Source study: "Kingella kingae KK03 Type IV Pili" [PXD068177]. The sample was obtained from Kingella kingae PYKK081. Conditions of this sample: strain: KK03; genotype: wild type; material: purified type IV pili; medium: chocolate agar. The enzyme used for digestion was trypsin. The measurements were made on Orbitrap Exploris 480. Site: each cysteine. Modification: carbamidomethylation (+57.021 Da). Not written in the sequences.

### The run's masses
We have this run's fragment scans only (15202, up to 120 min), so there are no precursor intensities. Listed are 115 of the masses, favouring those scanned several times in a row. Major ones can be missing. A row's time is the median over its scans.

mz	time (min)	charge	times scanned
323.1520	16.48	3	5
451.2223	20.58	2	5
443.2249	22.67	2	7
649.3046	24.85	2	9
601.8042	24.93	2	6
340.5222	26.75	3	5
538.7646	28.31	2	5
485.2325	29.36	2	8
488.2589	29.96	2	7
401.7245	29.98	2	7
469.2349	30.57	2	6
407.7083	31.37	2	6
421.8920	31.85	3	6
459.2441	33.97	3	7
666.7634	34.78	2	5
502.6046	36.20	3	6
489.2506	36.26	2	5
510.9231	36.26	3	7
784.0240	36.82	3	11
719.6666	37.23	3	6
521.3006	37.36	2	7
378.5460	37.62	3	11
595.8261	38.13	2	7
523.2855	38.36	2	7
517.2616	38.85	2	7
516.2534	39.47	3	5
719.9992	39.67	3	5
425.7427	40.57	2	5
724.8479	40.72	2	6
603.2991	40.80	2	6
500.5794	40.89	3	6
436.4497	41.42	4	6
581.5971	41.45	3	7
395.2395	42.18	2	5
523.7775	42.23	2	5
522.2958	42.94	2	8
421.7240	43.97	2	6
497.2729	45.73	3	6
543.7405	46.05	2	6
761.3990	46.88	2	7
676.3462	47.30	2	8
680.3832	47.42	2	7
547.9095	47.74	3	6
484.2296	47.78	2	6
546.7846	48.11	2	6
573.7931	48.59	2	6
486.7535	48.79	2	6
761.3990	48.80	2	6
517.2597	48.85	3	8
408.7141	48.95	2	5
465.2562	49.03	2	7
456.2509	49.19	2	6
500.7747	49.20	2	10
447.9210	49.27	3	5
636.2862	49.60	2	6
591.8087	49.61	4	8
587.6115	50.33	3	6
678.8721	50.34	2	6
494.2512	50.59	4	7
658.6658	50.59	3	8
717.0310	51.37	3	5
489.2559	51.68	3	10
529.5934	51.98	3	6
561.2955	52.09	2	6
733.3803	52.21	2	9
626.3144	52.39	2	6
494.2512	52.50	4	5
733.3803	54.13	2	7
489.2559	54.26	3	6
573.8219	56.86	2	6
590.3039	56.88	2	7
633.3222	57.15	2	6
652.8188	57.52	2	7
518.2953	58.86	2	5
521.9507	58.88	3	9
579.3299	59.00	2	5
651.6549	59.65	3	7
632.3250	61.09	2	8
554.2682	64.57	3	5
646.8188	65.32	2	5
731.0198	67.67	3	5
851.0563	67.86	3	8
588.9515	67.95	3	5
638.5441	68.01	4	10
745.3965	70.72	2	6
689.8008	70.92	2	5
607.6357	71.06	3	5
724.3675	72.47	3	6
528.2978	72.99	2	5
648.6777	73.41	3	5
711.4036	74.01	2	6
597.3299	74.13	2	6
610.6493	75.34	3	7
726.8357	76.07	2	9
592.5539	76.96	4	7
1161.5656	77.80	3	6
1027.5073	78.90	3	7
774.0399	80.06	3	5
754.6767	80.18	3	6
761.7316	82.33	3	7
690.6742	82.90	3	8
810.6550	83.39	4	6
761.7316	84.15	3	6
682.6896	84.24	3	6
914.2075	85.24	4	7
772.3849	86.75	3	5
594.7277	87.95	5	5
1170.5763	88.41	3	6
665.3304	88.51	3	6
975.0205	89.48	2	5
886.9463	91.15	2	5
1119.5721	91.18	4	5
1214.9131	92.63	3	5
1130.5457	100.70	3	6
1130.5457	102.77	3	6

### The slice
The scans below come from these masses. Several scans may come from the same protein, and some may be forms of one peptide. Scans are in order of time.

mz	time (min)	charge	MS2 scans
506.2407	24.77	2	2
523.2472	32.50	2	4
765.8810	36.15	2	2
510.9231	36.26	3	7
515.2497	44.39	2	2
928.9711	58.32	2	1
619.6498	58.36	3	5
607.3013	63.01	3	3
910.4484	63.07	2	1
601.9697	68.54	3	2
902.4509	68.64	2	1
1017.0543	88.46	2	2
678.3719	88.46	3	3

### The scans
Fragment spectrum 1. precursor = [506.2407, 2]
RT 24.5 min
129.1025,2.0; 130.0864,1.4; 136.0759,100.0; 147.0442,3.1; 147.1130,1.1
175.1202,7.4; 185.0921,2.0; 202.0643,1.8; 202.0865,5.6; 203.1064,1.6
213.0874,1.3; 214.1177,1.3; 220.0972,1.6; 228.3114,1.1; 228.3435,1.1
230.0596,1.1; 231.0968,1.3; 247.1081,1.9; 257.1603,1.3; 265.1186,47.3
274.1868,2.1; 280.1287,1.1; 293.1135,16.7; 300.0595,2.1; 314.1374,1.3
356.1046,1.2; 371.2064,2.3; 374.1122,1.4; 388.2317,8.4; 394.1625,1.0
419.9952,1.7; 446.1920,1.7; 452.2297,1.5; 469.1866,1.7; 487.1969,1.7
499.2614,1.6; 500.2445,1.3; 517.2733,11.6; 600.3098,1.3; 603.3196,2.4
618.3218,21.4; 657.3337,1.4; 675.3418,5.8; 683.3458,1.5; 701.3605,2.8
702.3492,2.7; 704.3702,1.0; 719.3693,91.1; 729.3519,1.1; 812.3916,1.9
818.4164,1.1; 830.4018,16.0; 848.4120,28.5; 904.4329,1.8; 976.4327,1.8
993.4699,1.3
Call: YETTENVR (99%)
Source protein: Lipoprotein GNA1870 C terminal like (NCTC10529_00687, A0AAX2J235)
Assigned peaks:
ion	m/z
Imm-Y	136.0759
y6	719.3693
a2	265.1186
y7	848.4120
y5	618.3218
b2	293.1135
y7-H2O	830.4018
y4	517.2733
y3	388.2317
y1	175.1202
y6-H2O	701.3605
y6-NH3	702.3492
y3-NH3	371.2064
y2	274.1868
int. TTEN	446.1920
y4-H2O	499.2614
int. NV	214.1177
y5-H2O	600.3098
int. ET-H2O	213.0874
int. ET	231.0968
y4-NH3	500.2445
y2-NH3	257.1603
b3	394.1625

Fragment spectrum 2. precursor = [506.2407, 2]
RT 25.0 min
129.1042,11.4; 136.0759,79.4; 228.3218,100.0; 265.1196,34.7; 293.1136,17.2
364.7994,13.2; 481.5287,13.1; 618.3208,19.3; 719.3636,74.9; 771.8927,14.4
The same precursor as scan 1. Recurring here: that scan's b2, y5 and y6.
Call: YETTENVR (90%)
Source protein: Lipoprotein GNA1870 C terminal like (NCTC10529_00687, A0AAX2J235)
Assigned peaks:
ion	m/z
Imm-Y	136.0759
y6	719.3636
a2	265.1196
y5	618.3208
b2	293.1136

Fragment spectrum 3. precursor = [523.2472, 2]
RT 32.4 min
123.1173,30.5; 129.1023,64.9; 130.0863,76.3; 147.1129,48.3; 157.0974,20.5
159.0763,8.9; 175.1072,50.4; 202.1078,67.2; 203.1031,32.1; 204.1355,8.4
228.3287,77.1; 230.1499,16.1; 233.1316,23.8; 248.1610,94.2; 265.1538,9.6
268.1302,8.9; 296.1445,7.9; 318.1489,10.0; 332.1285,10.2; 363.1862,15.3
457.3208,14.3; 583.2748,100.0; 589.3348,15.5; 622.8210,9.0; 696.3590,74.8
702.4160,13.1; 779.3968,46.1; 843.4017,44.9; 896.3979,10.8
Call: TTM(+15.99)IGYDTK (99%)
Source protein: Lipoprotein GNA1870 C terminal like (NCTC10529_00687, A0AAX2J235)
Assigned peaks:
ion	m/z
y5	583.2748
y2	248.1610
y1-NH3	130.0863
y6	696.3590
y1-H2O	129.1023
a2	175.1072
y1	147.1129
y7-CH4SO	779.3968
y7	843.4017
b2	203.1031
y2-H2O	230.1499
y3	363.1862
b3-H2O	332.1285
int. M(+15.99)IG	318.1489

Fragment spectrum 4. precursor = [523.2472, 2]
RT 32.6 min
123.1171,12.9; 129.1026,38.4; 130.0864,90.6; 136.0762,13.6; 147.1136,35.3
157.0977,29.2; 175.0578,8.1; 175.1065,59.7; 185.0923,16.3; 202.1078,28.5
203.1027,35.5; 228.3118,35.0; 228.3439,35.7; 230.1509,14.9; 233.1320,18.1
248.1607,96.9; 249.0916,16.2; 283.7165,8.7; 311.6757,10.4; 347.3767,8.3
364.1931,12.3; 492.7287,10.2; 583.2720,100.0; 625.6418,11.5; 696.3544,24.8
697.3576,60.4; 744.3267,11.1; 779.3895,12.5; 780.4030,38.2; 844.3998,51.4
The same precursor as scan 3 and at about the same time. Recurring here: scan 3's b2, y1, y2, y5 and y6.
Call: TTM(+15.99)IGYDTK (99%)
Source protein: Lipoprotein GNA1870 C terminal like (NCTC10529_00687, A0AAX2J235)
Assigned peaks:
ion	m/z
y5	583.2720
y2	248.1607
y1-NH3	130.0864
a2	175.1065
y1-H2O	129.1026
b2	203.1027
y1	147.1136
y6	696.3544
b2-H2O	185.0923
int. TM(+15.99)	249.0916
y2-H2O	230.1509
Imm-Y	136.0762
y7-CH4SO	779.3895

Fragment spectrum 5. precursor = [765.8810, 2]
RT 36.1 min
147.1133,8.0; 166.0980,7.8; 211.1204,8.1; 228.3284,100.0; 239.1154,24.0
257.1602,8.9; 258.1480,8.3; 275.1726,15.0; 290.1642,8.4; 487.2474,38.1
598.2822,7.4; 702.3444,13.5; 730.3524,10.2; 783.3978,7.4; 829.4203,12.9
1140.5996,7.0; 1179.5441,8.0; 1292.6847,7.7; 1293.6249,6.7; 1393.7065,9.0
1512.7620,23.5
Call: HTLTYNVSQPDQK (99%)
Source protein: Lipoprotein GNA1870 C terminal like (NCTC10529_00687, A0AAX2J235)
Assigned peaks:
ion	m/z
y4	487.2474
b2	239.1154
y2	275.1726
y6	702.3444
b7	829.4203
b6	730.3524
y12	1393.7065
y2-H2O	257.1602
y2-NH3	258.1480
a2	211.1204
y1	147.1133
y5-NH3	598.2822
y7-H2O	783.3978

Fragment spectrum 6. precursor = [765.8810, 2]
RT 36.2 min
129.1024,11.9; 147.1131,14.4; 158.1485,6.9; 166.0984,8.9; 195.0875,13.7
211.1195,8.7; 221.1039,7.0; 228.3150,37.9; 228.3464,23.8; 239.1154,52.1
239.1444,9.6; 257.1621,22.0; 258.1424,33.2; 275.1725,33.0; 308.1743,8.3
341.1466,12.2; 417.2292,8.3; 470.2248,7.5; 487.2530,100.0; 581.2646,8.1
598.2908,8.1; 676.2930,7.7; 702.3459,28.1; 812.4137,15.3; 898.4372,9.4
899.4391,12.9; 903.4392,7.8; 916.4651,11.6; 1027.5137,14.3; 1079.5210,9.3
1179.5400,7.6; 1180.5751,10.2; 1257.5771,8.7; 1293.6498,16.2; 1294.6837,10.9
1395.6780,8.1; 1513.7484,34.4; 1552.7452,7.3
The same precursor as scan 5 and at about the same time. Recurring here: that scan's b2, y1, y2, y4 and y6.
Call: HTLTYNVSQPDQK (99%)
Source protein: Lipoprotein GNA1870 C terminal like (NCTC10529_00687, A0AAX2J235)
Assigned peaks:
ion	m/z
y4	487.2530
b2	239.1154
y2	275.1725
y6	702.3459
y2-H2O	257.1621
y1	147.1131
int. QPD	341.1466
y1-H2O	129.1024
b8	916.4651
a2	211.1195
y4-NH3	470.2248
b2-H2O	221.1039

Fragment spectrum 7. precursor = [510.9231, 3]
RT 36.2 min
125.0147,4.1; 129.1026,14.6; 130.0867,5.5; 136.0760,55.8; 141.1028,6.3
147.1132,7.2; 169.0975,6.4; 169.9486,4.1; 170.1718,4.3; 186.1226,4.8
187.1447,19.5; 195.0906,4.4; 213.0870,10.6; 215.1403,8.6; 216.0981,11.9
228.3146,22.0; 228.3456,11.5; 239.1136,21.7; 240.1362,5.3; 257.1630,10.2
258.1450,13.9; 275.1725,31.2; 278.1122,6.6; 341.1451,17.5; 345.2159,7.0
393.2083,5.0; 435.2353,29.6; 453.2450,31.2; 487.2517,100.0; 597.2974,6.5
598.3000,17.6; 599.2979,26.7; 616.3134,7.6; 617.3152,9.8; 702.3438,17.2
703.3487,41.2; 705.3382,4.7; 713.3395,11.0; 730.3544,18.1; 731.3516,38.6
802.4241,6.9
Same neutral mass as scan 5, at another charge and at about the same time. The peaks in common include that scan's b2, b6, y1, y2, y4 and y6.
Call: HTLTYNVSQPDQK (99%)
Source protein: Lipoprotein GNA1870 C terminal like (NCTC10529_00687, A0AAX2J235)
Assigned peaks:
ion	m/z
y4	487.2517
Imm-Y	136.0760
b4	453.2450
y2	275.1725
b4-H2O	435.2353
b2	239.1136
int. TL-CO	187.1447
b6	730.3544
b5-H2O	598.3000
int. QPD	341.1451
y6	702.3438
y1-H2O	129.1026
y2-NH3	258.1450
int. SQ	216.0981
int. PD	213.0870
y2-H2O	257.1630
int. TL	215.1403
b5	616.3134
y1	147.1132
int. YN	278.1122
y5-H2O	597.2974
y1-NH3	130.0867

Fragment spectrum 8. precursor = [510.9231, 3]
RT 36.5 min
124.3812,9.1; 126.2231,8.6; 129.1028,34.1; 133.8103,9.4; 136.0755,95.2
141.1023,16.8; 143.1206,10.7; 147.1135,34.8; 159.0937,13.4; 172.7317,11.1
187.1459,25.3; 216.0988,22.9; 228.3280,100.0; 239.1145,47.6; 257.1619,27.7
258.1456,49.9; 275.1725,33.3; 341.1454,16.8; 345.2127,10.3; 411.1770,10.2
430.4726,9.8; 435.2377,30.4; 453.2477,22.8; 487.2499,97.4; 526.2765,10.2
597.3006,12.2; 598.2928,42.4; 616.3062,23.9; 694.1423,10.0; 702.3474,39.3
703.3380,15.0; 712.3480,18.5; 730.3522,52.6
Same precursor as scan 7 and at about the same time. Shared peaks include scan 7's b2, b4, b5, b6, y1, y2, y4 and y6.
Call: HTLTYNVSQPDQK (99%)
Source protein: Lipoprotein GNA1870 C terminal like (NCTC10529_00687, A0AAX2J235)
Assigned peaks:
ion	m/z
y4	487.2499
Imm-Y	136.0755
b6	730.3522
y2-NH3	258.1456
b2	239.1145
b5-H2O	598.2928
y6	702.3474
y1	147.1135
y1-H2O	129.1028
y2	275.1725
b4-H2O	435.2377
y2-H2O	257.1619
b5	616.3062
int. SQ	216.0988
b4	453.2477
b6-H2O	712.3480
int. QPD	341.1454
y5-H2O	597.3006

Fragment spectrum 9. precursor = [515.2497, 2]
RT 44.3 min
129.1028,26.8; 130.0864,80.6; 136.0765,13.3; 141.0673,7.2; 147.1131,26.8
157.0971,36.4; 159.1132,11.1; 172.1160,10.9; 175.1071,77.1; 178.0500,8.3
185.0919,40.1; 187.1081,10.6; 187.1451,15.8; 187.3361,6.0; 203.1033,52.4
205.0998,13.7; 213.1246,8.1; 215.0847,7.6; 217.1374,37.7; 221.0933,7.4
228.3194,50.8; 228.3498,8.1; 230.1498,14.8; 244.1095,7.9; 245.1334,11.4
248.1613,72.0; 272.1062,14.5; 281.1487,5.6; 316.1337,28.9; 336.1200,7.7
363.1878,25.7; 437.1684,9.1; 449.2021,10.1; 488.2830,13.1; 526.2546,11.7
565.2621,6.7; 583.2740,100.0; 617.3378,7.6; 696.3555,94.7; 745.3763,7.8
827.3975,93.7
Compared with scan 3, this peptide measures about 16.00 Da lighter. The peaks in common include that scan's b2, y1, y2, y3, y5 and y6. Shifted by that mass: that scan's y7 to 827.3975.
Call: TTMIGYDTK (99%)
Source protein: Lipoprotein GNA1870 C terminal like (NCTC10529_00687, A0AAX2J235)
Assigned peaks:
ion	m/z
y5	583.2740
y6	696.3555
y7	827.3975
y1-NH3	130.0864
a2	175.1071
y2	248.1613
b2	203.1033
b2-H2O	185.0919
int. MI-CO	217.1374
b3-H2O	316.1337
y1-H2O	129.1028
y1	147.1131
y3	363.1878
y2-H2O	230.1498
Imm-Y	136.0765
y4	526.2546
int. MI	245.1334
int. IGYD	449.2021
int. GYDT	437.1684
int. GYD	336.1200
int. GY	221.0933
y5-H2O	565.2621

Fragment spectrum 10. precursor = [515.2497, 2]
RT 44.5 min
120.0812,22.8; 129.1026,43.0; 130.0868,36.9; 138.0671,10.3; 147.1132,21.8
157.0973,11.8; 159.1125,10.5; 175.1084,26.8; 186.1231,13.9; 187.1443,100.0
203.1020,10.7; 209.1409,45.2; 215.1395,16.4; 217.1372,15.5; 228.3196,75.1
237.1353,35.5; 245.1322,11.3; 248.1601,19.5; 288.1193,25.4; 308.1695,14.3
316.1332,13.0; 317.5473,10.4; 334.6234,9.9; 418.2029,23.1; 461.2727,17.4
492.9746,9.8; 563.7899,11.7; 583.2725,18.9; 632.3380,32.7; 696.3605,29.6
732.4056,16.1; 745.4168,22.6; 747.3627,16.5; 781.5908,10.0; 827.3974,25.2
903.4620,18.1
The same precursor as scan 9 and at about the same time. Recurring here: scan 9's b2, y1, y2, y5, y6 and y7.
Call: TTMIGYDTK (99%)
Source protein: Lipoprotein GNA1870 C terminal like (NCTC10529_00687, A0AAX2J235)
Assigned peaks:
ion	m/z
y1-H2O	129.1026
y1-NH3	130.0868
y6	696.3605
a2	175.1084
y7	827.3974
y1	147.1132
y2	248.1601
y5	583.2725
b3-H2O	316.1332
b2	203.1020

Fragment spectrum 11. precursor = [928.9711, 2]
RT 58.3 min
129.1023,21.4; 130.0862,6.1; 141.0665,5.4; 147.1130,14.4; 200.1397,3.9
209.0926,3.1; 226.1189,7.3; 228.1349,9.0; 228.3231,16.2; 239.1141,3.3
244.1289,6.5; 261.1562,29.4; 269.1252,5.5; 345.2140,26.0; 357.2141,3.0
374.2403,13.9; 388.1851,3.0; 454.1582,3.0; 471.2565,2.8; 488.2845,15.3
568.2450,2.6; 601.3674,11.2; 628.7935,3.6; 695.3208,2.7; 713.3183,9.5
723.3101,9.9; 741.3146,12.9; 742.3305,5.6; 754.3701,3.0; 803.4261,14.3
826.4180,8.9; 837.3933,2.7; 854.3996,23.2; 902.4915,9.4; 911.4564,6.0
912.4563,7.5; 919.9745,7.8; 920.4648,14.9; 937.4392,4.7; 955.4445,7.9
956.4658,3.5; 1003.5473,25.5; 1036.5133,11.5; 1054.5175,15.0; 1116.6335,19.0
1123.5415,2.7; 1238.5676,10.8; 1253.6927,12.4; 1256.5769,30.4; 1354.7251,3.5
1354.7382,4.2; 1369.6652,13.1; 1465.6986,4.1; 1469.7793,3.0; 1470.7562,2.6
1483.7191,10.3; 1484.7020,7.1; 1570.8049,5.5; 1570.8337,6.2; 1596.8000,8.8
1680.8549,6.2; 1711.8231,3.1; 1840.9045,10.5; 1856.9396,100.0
Call: GTQTDTHLTVSDINLNK (99%)
Source protein: Lipoprotein GNA1870 C terminal like (NCTC10529_00687, A0AAX2J235)
Assigned peaks:
ion	m/z
prec	1856.9396
b12	1256.5769
y2	261.1562
y9	1003.5473
b8	854.3996
y1-H2O	129.1023
y10	1116.6335
y4	488.2845
b10	1054.5175
prec-NH3 2+	920.4648
y1	147.1130
y7	803.4261
y3	374.2403
b13	1369.6652
b7	741.3146
y11	1253.6927
b10-H2O	1036.5133
y5	601.3674
b12-H2O	1238.5676
b14	1483.7191
b7-H2O	723.3101
a7	713.3183
y8	902.4915
int. IN	228.1349
b15	1596.8000
b9	955.4445
prec-H2O 2+	919.9745
y2-NH3	244.1289
y15-H2O	1680.8549
y1-NH3	130.0862
y14	1570.8049
b3-H2O	269.1252
b2-H2O	141.0665
b9-H2O	937.4392
y12	1354.7382
b14-H2O	1465.6986
int. IN-CO	200.1397
b12 2+	628.7935
int. TH	239.1141
y13	1469.7793
y3-NH3	357.2141
b4	388.1851
y4-NH3	471.2565
b11-H2O	1123.5415

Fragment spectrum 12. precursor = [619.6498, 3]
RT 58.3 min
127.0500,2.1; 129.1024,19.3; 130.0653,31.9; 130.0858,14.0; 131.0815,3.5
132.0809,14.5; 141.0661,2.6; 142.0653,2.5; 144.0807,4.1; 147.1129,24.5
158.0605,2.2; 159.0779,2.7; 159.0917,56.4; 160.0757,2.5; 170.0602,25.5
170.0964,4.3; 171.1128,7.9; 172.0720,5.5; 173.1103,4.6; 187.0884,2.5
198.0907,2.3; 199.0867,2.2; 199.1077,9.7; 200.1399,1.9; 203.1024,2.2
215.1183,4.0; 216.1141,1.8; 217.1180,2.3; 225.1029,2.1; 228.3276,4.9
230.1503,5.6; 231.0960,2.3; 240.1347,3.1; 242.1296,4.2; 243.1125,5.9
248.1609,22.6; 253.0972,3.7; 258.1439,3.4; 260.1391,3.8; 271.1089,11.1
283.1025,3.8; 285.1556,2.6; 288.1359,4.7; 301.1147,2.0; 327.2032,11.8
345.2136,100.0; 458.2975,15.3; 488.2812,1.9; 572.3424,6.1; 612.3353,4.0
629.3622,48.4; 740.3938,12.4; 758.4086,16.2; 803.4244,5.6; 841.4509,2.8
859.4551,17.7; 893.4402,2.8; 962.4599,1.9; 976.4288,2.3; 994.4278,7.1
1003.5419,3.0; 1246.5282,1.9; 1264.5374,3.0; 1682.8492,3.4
The same neutral mass as scan 11, in a different charge state and at about the same time. Recurring here: scan 11's y1, y4, y7 and y9.
Call: GTQTDTHLTVSDINLNK (90%)
Source protein: Lipoprotein GNA1870 C terminal like (NCTC10529_00687, A0AAX2J235)
Assigned peaks:
ion	m/z
y1	147.1129
y1-H2O	129.1024
y1-NH3	130.0858
y7	803.4244
y2 2+	131.0815
y9	1003.5419
b2	159.0779
b2-H2O	141.0661
y4	488.2812

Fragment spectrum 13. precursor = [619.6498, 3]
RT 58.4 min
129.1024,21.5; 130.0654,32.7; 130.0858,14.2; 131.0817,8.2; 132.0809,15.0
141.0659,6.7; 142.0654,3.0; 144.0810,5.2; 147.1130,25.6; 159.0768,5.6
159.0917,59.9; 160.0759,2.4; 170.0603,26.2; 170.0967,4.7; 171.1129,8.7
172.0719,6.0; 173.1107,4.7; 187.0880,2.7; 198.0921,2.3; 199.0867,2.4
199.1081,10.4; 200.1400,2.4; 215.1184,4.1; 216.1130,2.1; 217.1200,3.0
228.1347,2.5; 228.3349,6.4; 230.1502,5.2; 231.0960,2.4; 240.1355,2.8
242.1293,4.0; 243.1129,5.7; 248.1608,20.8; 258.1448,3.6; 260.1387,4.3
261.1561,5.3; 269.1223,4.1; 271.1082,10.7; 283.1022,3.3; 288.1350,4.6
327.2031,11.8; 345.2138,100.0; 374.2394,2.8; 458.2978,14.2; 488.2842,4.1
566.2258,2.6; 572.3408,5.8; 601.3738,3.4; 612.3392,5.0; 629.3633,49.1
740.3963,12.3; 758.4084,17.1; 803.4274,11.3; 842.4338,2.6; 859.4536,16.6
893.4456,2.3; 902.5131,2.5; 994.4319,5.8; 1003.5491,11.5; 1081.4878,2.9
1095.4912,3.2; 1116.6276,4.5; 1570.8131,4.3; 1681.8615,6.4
Same precursor as scan 12 and at about the same time. Shared peaks include scan 12's b2, y1, y2 2+, y4, y7 and y9.
Call: GTQTDTHLTVSDINLNK (99%)
Source protein: Lipoprotein GNA1870 C terminal like (NCTC10529_00687, A0AAX2J235)
Assigned peaks:
ion	m/z
y1	147.1130
y1-H2O	129.1024
y1-NH3	130.0858
y9	1003.5491
y7	803.4274
y2 2+	131.0817
b2-H2O	141.0659
b2	159.0768
y2	261.1561
y10	1116.6276
y14	1570.8131
b3-H2O	269.1223
y4	488.2842
y5	601.3738
y3	374.2394

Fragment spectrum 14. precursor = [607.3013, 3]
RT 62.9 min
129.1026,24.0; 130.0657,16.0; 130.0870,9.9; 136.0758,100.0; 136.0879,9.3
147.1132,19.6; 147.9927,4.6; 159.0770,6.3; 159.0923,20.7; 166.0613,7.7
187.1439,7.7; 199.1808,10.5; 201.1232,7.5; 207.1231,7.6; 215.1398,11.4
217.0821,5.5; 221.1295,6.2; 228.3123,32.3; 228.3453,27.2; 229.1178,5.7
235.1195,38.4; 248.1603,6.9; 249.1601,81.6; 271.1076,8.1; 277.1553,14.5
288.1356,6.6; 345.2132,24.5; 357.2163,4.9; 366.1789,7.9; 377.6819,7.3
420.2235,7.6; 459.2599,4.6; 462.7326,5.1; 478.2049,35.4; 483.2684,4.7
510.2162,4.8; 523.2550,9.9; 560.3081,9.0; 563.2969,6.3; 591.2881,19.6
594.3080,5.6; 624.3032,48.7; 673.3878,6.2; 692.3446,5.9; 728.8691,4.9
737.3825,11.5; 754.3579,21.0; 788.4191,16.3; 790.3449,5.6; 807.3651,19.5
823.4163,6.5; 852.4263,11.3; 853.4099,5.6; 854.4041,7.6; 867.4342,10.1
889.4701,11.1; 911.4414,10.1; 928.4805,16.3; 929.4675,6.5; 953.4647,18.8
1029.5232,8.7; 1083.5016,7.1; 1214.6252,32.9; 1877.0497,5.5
Call: YLPHNELTDLTM(+15.99)QTK (99%)
Source protein: Lipoprotein GNA1870 C terminal like (NCTC10529_00687, A0AAX2J235)
Assigned peaks:
ion	m/z
Imm-Y	136.0758
a2	249.1601
y5	624.3032
int. PHNE	478.2049
y1-H2O	129.1026
b6	754.3579
int. PHNEL	591.2881
y1	147.1132
y8	953.4647
y7-CH4SO	788.4191
b2	277.1553
y6	737.3825
y7	852.4263
y8-CH4SO	889.4701
b7	867.4342
y1-NH3	130.0870
y4	523.2550
y5-CH4SO	560.3081
b6 2+	377.6819
b9	1083.5016
y2	248.1603
y6-CH4SO	673.3878
y4-CH4SO	459.2599

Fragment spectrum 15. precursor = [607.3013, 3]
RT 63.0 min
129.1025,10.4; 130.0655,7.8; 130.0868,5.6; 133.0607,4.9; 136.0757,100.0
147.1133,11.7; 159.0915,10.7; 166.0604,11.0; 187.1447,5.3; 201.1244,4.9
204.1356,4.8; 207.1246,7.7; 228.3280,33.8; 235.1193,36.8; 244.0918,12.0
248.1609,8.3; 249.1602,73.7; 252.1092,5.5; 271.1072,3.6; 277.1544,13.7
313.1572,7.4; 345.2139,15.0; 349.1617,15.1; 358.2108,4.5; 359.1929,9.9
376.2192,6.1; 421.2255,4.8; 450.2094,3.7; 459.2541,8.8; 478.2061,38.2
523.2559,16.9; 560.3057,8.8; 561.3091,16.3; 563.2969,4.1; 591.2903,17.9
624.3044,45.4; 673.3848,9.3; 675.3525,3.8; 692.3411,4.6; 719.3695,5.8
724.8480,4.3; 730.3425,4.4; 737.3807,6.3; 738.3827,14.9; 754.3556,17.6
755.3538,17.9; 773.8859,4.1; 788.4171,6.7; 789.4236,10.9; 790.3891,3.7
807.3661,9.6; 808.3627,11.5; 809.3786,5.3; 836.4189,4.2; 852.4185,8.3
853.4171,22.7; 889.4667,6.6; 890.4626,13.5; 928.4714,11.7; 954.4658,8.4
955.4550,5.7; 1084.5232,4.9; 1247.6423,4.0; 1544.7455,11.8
The same precursor as scan 14 and at about the same time. Shared peaks include scan 14's b2, b6, y1, y2, y4, y5, y6 and y7.
Call: YLPHNELTDLTM(+15.99)QTK (99%)
Source protein: Lipoprotein GNA1870 C terminal like (NCTC10529_00687, A0AAX2J235)
Assigned peaks:
ion	m/z
Imm-Y	136.0757
a2	249.1602
y5	624.3044
int. PHNE	478.2061
int. PH	235.1193
int. PHNEL	591.2903
b6	754.3556
y4	523.2559
int. PHN	349.1617
b2	277.1544
int. NE	244.0918
y1	147.1133
y1-H2O	129.1025
y3-NH3	359.1929
y6-CH4SO	673.3848
y4-CH4SO	459.2541
y5-CH4SO	560.3057
y7	852.4185
y2	248.1609
int. PH-CO	207.1246
b5 2+	313.1572
y7-CH4SO	788.4171
y8-CH4SO	889.4667
y6	737.3807
y3	376.2192
y6-H2O	719.3695
y1-NH3	130.0868
int. HN	252.1092
int. PHNELT	692.3411
y3-H2O	358.2108

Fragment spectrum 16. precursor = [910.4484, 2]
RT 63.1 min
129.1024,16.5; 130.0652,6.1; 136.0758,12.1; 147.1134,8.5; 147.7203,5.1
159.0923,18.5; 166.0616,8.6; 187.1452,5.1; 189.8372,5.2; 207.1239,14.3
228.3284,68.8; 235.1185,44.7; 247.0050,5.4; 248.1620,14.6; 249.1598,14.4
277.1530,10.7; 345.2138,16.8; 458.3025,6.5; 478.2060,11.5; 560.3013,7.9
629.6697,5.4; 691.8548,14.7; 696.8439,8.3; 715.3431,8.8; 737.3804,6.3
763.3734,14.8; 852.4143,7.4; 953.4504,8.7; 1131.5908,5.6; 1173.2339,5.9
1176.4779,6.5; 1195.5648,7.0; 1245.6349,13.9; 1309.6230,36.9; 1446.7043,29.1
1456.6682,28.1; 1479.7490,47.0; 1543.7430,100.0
The same neutral mass as scan 14, at another charge and at about the same time. Recurring here: scan 14's b2, y1, y2, y6, y7 and y8.
Call: YLPHNELTDLTM(+15.99)QTK (99%)
Source protein: Lipoprotein GNA1870 C terminal like (NCTC10529_00687, A0AAX2J235)
Assigned peaks:
ion	m/z
y13	1543.7430
y13-CH4SO	1479.7490
int. PH	235.1185
y11	1309.6230
y12	1446.7043
y1-H2O	129.1024
y13-H2O 2+	763.3734
y2	248.1620
a2	249.1598
int. PH-CO	207.1239
y11-CH4SO	1245.6349
Imm-Y	136.0758
int. PHNE	478.2060
b2	277.1530
y12-NH3 2+	715.3431
y8	953.4504
y1	147.1134
y5-CH4SO	560.3013
y7	852.4143
y10	1195.5648
y6	737.3804
y10-CH4SO	1131.5908

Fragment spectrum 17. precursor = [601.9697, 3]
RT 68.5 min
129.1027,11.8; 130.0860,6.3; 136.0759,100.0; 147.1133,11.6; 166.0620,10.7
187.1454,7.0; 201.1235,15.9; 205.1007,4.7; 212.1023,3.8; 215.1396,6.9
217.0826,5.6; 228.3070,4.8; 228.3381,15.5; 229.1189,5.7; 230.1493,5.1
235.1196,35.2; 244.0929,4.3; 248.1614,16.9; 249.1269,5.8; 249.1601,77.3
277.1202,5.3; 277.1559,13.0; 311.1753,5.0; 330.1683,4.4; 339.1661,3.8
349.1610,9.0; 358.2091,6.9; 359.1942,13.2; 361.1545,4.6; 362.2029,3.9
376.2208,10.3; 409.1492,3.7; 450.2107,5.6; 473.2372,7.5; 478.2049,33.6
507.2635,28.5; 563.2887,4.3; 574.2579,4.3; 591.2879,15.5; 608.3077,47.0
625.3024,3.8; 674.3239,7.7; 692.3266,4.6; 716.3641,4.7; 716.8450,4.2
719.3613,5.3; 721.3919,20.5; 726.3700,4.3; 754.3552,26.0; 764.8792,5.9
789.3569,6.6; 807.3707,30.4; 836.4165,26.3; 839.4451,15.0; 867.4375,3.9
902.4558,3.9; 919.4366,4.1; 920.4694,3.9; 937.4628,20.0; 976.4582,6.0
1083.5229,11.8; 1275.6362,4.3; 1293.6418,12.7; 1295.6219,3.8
Against scan 14, the neutral mass is about 15.99 Da lighter. Shared peaks include that scan's b2, b6, b7, b9, y1 and y2. Moved by the same mass: scan 14's y4 to 507.2635, y5 to 608.3077, y6 to 721.3919, y7 to 836.4165, y8 to 937.4628.
Call: YLPHNELTDLTMQTK (99%)
Source protein: Lipoprotein GNA1870 C terminal like (NCTC10529_00687, A0AAX2J235)
Assigned peaks:
ion	m/z
Imm-Y	136.0759
a2	249.1601
y5	608.3077
int. PH	235.1196
int. PHNE	478.2049
y4	507.2635
y7	836.4165
b6	754.3552
y6	721.3919
y8	937.4628
y2	248.1614
int. DL-CO	201.1235
y5-NH3	591.2879
a7	839.4451
y3-NH3	359.1942
b2	277.1559
y11	1293.6418
y1-H2O	129.1027
b9	1083.5229
y1	147.1133
y3	376.2208
int. PHN	349.1610
int. LT-CO	187.1454
int. LT	215.1396
y3-H2O	358.2091
y1-NH3	130.0860
int. DL	229.1189
int. TD	217.0826
y2-H2O	230.1493
int. TMQ	361.1545
int. LTD	330.1683
y11-H2O	1275.6362
int. NE	244.0929
b7	867.4375
prec 2+	902.4558
b5	625.3024

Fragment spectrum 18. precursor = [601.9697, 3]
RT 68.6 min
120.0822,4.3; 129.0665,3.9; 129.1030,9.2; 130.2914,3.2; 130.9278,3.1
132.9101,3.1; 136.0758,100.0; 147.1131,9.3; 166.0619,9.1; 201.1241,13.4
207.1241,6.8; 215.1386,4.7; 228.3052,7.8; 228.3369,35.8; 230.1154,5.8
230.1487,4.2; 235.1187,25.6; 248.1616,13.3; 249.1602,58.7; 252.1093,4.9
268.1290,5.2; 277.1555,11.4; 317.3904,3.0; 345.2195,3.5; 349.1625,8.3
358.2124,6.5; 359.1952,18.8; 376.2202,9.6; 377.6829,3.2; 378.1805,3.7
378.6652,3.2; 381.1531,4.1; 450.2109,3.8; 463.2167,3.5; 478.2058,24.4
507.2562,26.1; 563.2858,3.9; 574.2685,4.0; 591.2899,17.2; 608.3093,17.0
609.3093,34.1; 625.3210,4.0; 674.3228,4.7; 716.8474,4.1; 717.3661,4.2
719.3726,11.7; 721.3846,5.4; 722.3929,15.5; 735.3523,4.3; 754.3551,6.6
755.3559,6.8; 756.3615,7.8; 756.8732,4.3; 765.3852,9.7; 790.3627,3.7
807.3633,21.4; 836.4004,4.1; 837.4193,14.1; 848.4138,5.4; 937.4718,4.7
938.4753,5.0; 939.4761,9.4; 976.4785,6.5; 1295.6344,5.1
The same precursor as scan 17 and at about the same time. The peaks in common include scan 17's b2, b6, y1, y2, y3, y4, y5 and y8.
Call: YLPHNELTDLTMQTK (99%)
Source protein: Lipoprotein GNA1870 C terminal like (NCTC10529_00687, A0AAX2J235)
Assigned peaks:
ion	m/z
Imm-Y	136.0758
a2	249.1602
y4	507.2562
int. PH	235.1187
int. PHNE	478.2058
y3-NH3	359.1952
y5-NH3	591.2899
y5	608.3093
y2	248.1616
b2	277.1555
y3	376.2202
y1	147.1131
y1-H2O	129.1030
int. PHN	349.1625
int. PH-CO	207.1241
b6	754.3551
y3-H2O	358.2124
int. QT	230.1154
y8 M+1	938.4753
int. HN	252.1093
int. LT	215.1386
y8	937.4718
y2-H2O	230.1487
int. HNE	381.1531
b6 2+	377.6829

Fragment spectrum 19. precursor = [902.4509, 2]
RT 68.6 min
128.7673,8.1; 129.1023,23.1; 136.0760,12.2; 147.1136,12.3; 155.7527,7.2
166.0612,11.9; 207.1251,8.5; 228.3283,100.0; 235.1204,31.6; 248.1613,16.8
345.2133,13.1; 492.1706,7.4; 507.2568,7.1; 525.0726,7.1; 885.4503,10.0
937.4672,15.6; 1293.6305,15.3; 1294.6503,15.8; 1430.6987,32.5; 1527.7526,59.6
The same neutral mass as scan 17, in a different charge state and at about the same time. Shared peaks include that scan's y1, y2, y4, y8 and y11.
Call: YLPHNELTDLTMQTK (99%)
Source protein: Lipoprotein GNA1870 C terminal like (NCTC10529_00687, A0AAX2J235)
Assigned peaks:
ion	m/z
y13	1527.7526
y12	1430.6987
int. PH	235.1204
y1-H2O	129.1023
y2	248.1613
y8	937.4672
y11	1293.6305
y1	147.1136
Imm-Y	136.0760
int. PH-CO	207.1251
y4	507.2568

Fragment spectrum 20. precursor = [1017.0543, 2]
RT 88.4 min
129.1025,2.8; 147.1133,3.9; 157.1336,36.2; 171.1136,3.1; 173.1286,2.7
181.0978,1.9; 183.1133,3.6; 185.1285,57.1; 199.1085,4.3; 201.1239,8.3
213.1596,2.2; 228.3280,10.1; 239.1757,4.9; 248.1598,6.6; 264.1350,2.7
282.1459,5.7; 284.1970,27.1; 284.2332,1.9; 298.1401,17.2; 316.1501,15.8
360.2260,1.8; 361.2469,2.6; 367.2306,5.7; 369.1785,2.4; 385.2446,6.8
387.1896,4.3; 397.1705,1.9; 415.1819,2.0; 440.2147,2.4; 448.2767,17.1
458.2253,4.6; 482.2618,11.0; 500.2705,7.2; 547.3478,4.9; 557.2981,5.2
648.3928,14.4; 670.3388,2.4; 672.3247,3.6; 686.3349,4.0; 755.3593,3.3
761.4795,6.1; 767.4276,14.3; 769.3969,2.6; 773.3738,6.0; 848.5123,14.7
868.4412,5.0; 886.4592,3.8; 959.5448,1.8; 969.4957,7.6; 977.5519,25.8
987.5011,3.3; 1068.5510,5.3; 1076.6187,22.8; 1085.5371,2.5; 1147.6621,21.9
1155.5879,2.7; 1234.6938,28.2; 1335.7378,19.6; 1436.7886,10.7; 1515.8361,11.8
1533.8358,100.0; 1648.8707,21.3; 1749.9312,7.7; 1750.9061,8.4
Call: AIVTDPTTSAVESLTVSITK (99%)
Source protein: Lipoprotein GNA1870 C terminal like (NCTC10529_00687, A0AAX2J235)
Assigned peaks:
ion	m/z
y15	1533.8358
b2	185.1285
a2	157.1336
y12	1234.6938
b3	284.1970
y9	977.5519
y10	1076.6187
y11	1147.6621
y16	1648.8707
y13	1335.7378
int. VTD-H2O	298.1401
y4	448.2767
int. VTD	316.1501
y8	848.5123
y6	648.3928
y15 2+	767.4276
y15-H2O	1515.8361
b5-H2O	482.2618
y14	1436.7886
int. VT	201.1239
y17	1749.9312
b5	500.2705
b4	385.2446
y2	248.1598
y7	761.4795
b4-H2O	367.2306
int. PTTSAV	557.2981
b9-H2O	868.4412
y5	547.3478
int. PTTSA	458.2253
int. PTTS	387.1896
int. PT	199.1085
y1	147.1133
b9	886.4592
int. VT-H2O	183.1133
int. AV	171.1136
y1-H2O	129.1025
int. VT-CO	173.1286
y3	361.2469
int. IV	213.1596
int. TDPT	415.1819
int. PT-H2O	181.0978
y9-H2O	959.5448

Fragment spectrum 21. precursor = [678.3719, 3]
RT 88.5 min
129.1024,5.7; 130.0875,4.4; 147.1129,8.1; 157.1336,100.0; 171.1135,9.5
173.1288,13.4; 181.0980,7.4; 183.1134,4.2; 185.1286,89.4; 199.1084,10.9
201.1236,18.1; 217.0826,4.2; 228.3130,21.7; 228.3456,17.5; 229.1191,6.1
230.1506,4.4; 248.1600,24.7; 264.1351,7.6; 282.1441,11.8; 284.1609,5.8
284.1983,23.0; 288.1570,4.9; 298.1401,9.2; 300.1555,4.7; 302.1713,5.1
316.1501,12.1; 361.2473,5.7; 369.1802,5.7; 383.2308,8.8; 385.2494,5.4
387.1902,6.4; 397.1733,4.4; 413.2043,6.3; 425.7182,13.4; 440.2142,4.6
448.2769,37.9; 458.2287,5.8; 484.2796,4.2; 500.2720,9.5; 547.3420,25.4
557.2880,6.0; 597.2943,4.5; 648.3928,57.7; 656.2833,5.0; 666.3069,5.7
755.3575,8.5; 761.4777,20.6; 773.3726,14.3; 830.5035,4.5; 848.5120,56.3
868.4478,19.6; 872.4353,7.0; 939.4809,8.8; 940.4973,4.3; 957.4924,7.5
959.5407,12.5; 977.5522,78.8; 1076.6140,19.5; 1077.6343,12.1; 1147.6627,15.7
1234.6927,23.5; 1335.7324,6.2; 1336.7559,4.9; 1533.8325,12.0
Same neutral mass as scan 20, at another charge and at about the same time. Recurring here: that scan's y7, y8, y9, y10, y11, y12, y13 and y15.
Call: AIVTDPTTSAVESLTVSITK (99%)
Source protein: Lipoprotein GNA1870 C terminal like (NCTC10529_00687, A0AAX2J235)
Assigned peaks:
ion	m/z
a2	157.1336
b2	185.1286
y9	977.5522
y6	648.3928
y8	848.5120
y4	448.2769
y5	547.3420
y2	248.1600
y12	1234.6927
b3	284.1983
y7	761.4777
b9-H2O	868.4478
y10	1076.6140
int. VT	201.1236
y11	1147.6627
int. VT-CO	173.1288
y9-H2O	959.5407
int. VTD	316.1501
y15	1533.8325
int. PTT-H2O	282.1441
int. PT	199.1084
b5	500.2720
int. AV	171.1135
int. VTD-H2O	298.1401
b10-H2O	939.4809
y1	147.1129
b10	957.4924
int. PT-H2O	181.0980
int. PTTS	387.1902
int. VTDP	413.2043
y13	1335.7324
int. VE	229.1191
int. SLT-H2O	284.1609
int. PTTSA	458.2287
y1-H2O	129.1024
y3	361.2473
b4	385.2494
int. SLT	302.1713
int. TVS	288.1570
int. PTT	300.1555
y8-H2O	830.5035
y2-H2O	230.1506
y1-NH3	130.0875
int. VT-H2O	183.1134
int. TD	217.0826

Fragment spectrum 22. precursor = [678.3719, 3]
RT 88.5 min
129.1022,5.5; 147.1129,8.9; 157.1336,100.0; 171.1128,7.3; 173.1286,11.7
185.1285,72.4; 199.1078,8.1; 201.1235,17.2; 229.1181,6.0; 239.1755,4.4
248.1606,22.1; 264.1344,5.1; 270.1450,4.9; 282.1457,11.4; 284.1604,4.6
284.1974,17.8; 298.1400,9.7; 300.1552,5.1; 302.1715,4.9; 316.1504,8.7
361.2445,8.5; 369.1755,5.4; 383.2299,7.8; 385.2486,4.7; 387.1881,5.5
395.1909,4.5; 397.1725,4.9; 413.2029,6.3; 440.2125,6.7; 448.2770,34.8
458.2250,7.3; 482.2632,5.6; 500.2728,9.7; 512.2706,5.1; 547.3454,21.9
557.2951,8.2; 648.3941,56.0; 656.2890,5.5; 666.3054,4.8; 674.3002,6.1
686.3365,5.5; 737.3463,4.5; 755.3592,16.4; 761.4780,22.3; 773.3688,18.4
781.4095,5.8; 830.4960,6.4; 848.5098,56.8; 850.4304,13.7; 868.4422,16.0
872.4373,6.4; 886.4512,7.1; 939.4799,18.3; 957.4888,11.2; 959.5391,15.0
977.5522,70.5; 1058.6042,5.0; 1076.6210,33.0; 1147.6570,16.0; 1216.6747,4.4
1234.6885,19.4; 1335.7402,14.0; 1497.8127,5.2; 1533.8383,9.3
Same precursor as scan 21 and at about the same time. Shared peaks include that scan's y7, y8, y9, y10, y11, y12, y13 and y15.
Call: AIVTDPTTSAVESLTVSITK (99%)
Source protein: Lipoprotein GNA1870 C terminal like (NCTC10529_00687, A0AAX2J235)
Assigned peaks:
ion	m/z
a2	157.1336
b2	185.1285
y9	977.5522
y8	848.5098
y6	648.3941
y4	448.2770
y10	1076.6210
y7	761.4780
y2	248.1606
y5	547.3454
y12	1234.6885
b10-H2O	939.4799
b3	284.1974
int. VT	201.1235
y11	1147.6570
b9-H2O	868.4422
y9-H2O	959.5391
y13	1335.7402
int. VT-CO	173.1286
int. PTT-H2O	282.1457
b10	957.4888
int. VTD-H2O	298.1400
b5	500.2728
y15	1533.8383
y1	147.1129
int. VTD	316.1504
y3	361.2445
int. PTTSAV	557.2951
int. PT	199.1078
int. AV	171.1128
int. PTTSA	458.2250
b9	886.4512
y8-H2O	830.4960
int. VTDP	413.2029
int. VE	229.1181
b8-H2O	781.4095
b5-H2O	482.2632
y1-H2O	129.1022
int. PTTS	387.1881
int. PTT	300.1552
y10-H2O	1058.6042
int. SLT	302.1715
b4	385.2486
int. SLT-H2O	284.1604
y12-H2O	1216.6747

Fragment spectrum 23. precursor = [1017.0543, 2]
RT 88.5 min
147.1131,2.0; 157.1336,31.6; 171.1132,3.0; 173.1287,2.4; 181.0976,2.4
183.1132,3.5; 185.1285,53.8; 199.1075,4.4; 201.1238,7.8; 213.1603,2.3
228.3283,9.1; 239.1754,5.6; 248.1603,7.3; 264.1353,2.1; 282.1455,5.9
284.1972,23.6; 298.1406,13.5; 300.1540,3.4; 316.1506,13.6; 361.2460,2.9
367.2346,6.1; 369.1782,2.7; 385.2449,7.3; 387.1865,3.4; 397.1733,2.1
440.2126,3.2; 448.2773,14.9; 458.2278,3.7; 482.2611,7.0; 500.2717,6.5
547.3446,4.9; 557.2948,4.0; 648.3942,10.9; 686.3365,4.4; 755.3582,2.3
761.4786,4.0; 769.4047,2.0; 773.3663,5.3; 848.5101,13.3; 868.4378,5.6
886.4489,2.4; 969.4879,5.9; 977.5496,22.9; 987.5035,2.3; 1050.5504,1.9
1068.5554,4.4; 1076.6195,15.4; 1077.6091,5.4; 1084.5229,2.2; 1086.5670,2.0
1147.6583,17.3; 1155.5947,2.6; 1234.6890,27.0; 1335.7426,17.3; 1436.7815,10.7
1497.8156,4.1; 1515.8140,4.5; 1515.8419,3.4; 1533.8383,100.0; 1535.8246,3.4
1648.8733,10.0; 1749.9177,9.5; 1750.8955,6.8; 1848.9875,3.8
Same precursor as scan 20 and at about the same time. The peaks in common include that scan's y10, y11, y12, y13, y14, y15, y16 and y17.
Call: AIVTDPTTSAVESLTVSITK (99%)
Source protein: Lipoprotein GNA1870 C terminal like (NCTC10529_00687, A0AAX2J235)
Assigned peaks:
ion	m/z
y15	1533.8383
b2	185.1285
a2	157.1336
y12	1234.6890
b3	284.1972
y9	977.5496
y13	1335.7426
y11	1147.6583
y10	1076.6195
y4	448.2773
int. VTD	316.1506
int. VTD-H2O	298.1406
y8	848.5101
y6	648.3942
y14	1436.7815
y16	1648.8733
y17	1749.9177
int. VT	201.1238
y2	248.1603
b4	385.2449
b5-H2O	482.2611
b5	500.2717
b4-H2O	367.2346
int. PTT-H2O	282.1455
b9-H2O	868.4378
y5	547.3446
int. PT	199.1075
int. PTTSAV	557.2948
y7	761.4786
y18	1848.9875
int. PTTSA	458.2278
int. VT-H2O	183.1132
int. PTT	300.1540
int. PTTS	387.1865
int. AV	171.1132
y3	361.2460
b9	886.4489
int. PT-H2O	181.0976
int. VT-CO	173.1287
int. IV	213.1603
y1	147.1131

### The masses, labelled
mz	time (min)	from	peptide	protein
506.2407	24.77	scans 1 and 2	YETTENVR	Lipoprotein GNA1870 C terminal like (A0AAX2J235)
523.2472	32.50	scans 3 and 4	TTM(+15.99)IGYDTK	Lipoprotein GNA1870 C terminal like (A0AAX2J235)
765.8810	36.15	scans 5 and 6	HTLTYNVSQPDQK	Lipoprotein GNA1870 C terminal like (A0AAX2J235)
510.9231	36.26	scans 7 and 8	HTLTYNVSQPDQK	Lipoprotein GNA1870 C terminal like (A0AAX2J235)
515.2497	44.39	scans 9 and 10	TTMIGYDTK	Lipoprotein GNA1870 C terminal like (A0AAX2J235)
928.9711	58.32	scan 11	GTQTDTHLTVSDINLNK	Lipoprotein GNA1870 C terminal like (A0AAX2J235)
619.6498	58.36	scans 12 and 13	GTQTDTHLTVSDINLNK	Lipoprotein GNA1870 C terminal like (A0AAX2J235)
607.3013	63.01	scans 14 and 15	YLPHNELTDLTM(+15.99)QTK	Lipoprotein GNA1870 C terminal like (A0AAX2J235)
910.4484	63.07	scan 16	YLPHNELTDLTM(+15.99)QTK	Lipoprotein GNA1870 C terminal like (A0AAX2J235)
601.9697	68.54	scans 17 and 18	YLPHNELTDLTMQTK	Lipoprotein GNA1870 C terminal like (A0AAX2J235)
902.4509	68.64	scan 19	YLPHNELTDLTMQTK	Lipoprotein GNA1870 C terminal like (A0AAX2J235)
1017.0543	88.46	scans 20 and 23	AIVTDPTTSAVESLTVSITK	Lipoprotein GNA1870 C terminal like (A0AAX2J235)
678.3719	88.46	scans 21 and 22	AIVTDPTTSAVESLTVSITK	Lipoprotein GNA1870 C terminal like (A0AAX2J235)

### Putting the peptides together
- Scans 1, 2, 3, 4, 5, 6, 7, 8, 9, 10, 11, 12, 13, 14, 15, 16, 17, 18, 19, 20, 21, 22 and 23: 6 peptides of Lipoprotein GNA1870 C terminal like (NCTC10529_00687, A0AAX2J235). These scans cover residues 95-159, 163-170 and 189-197 of its 336 residues.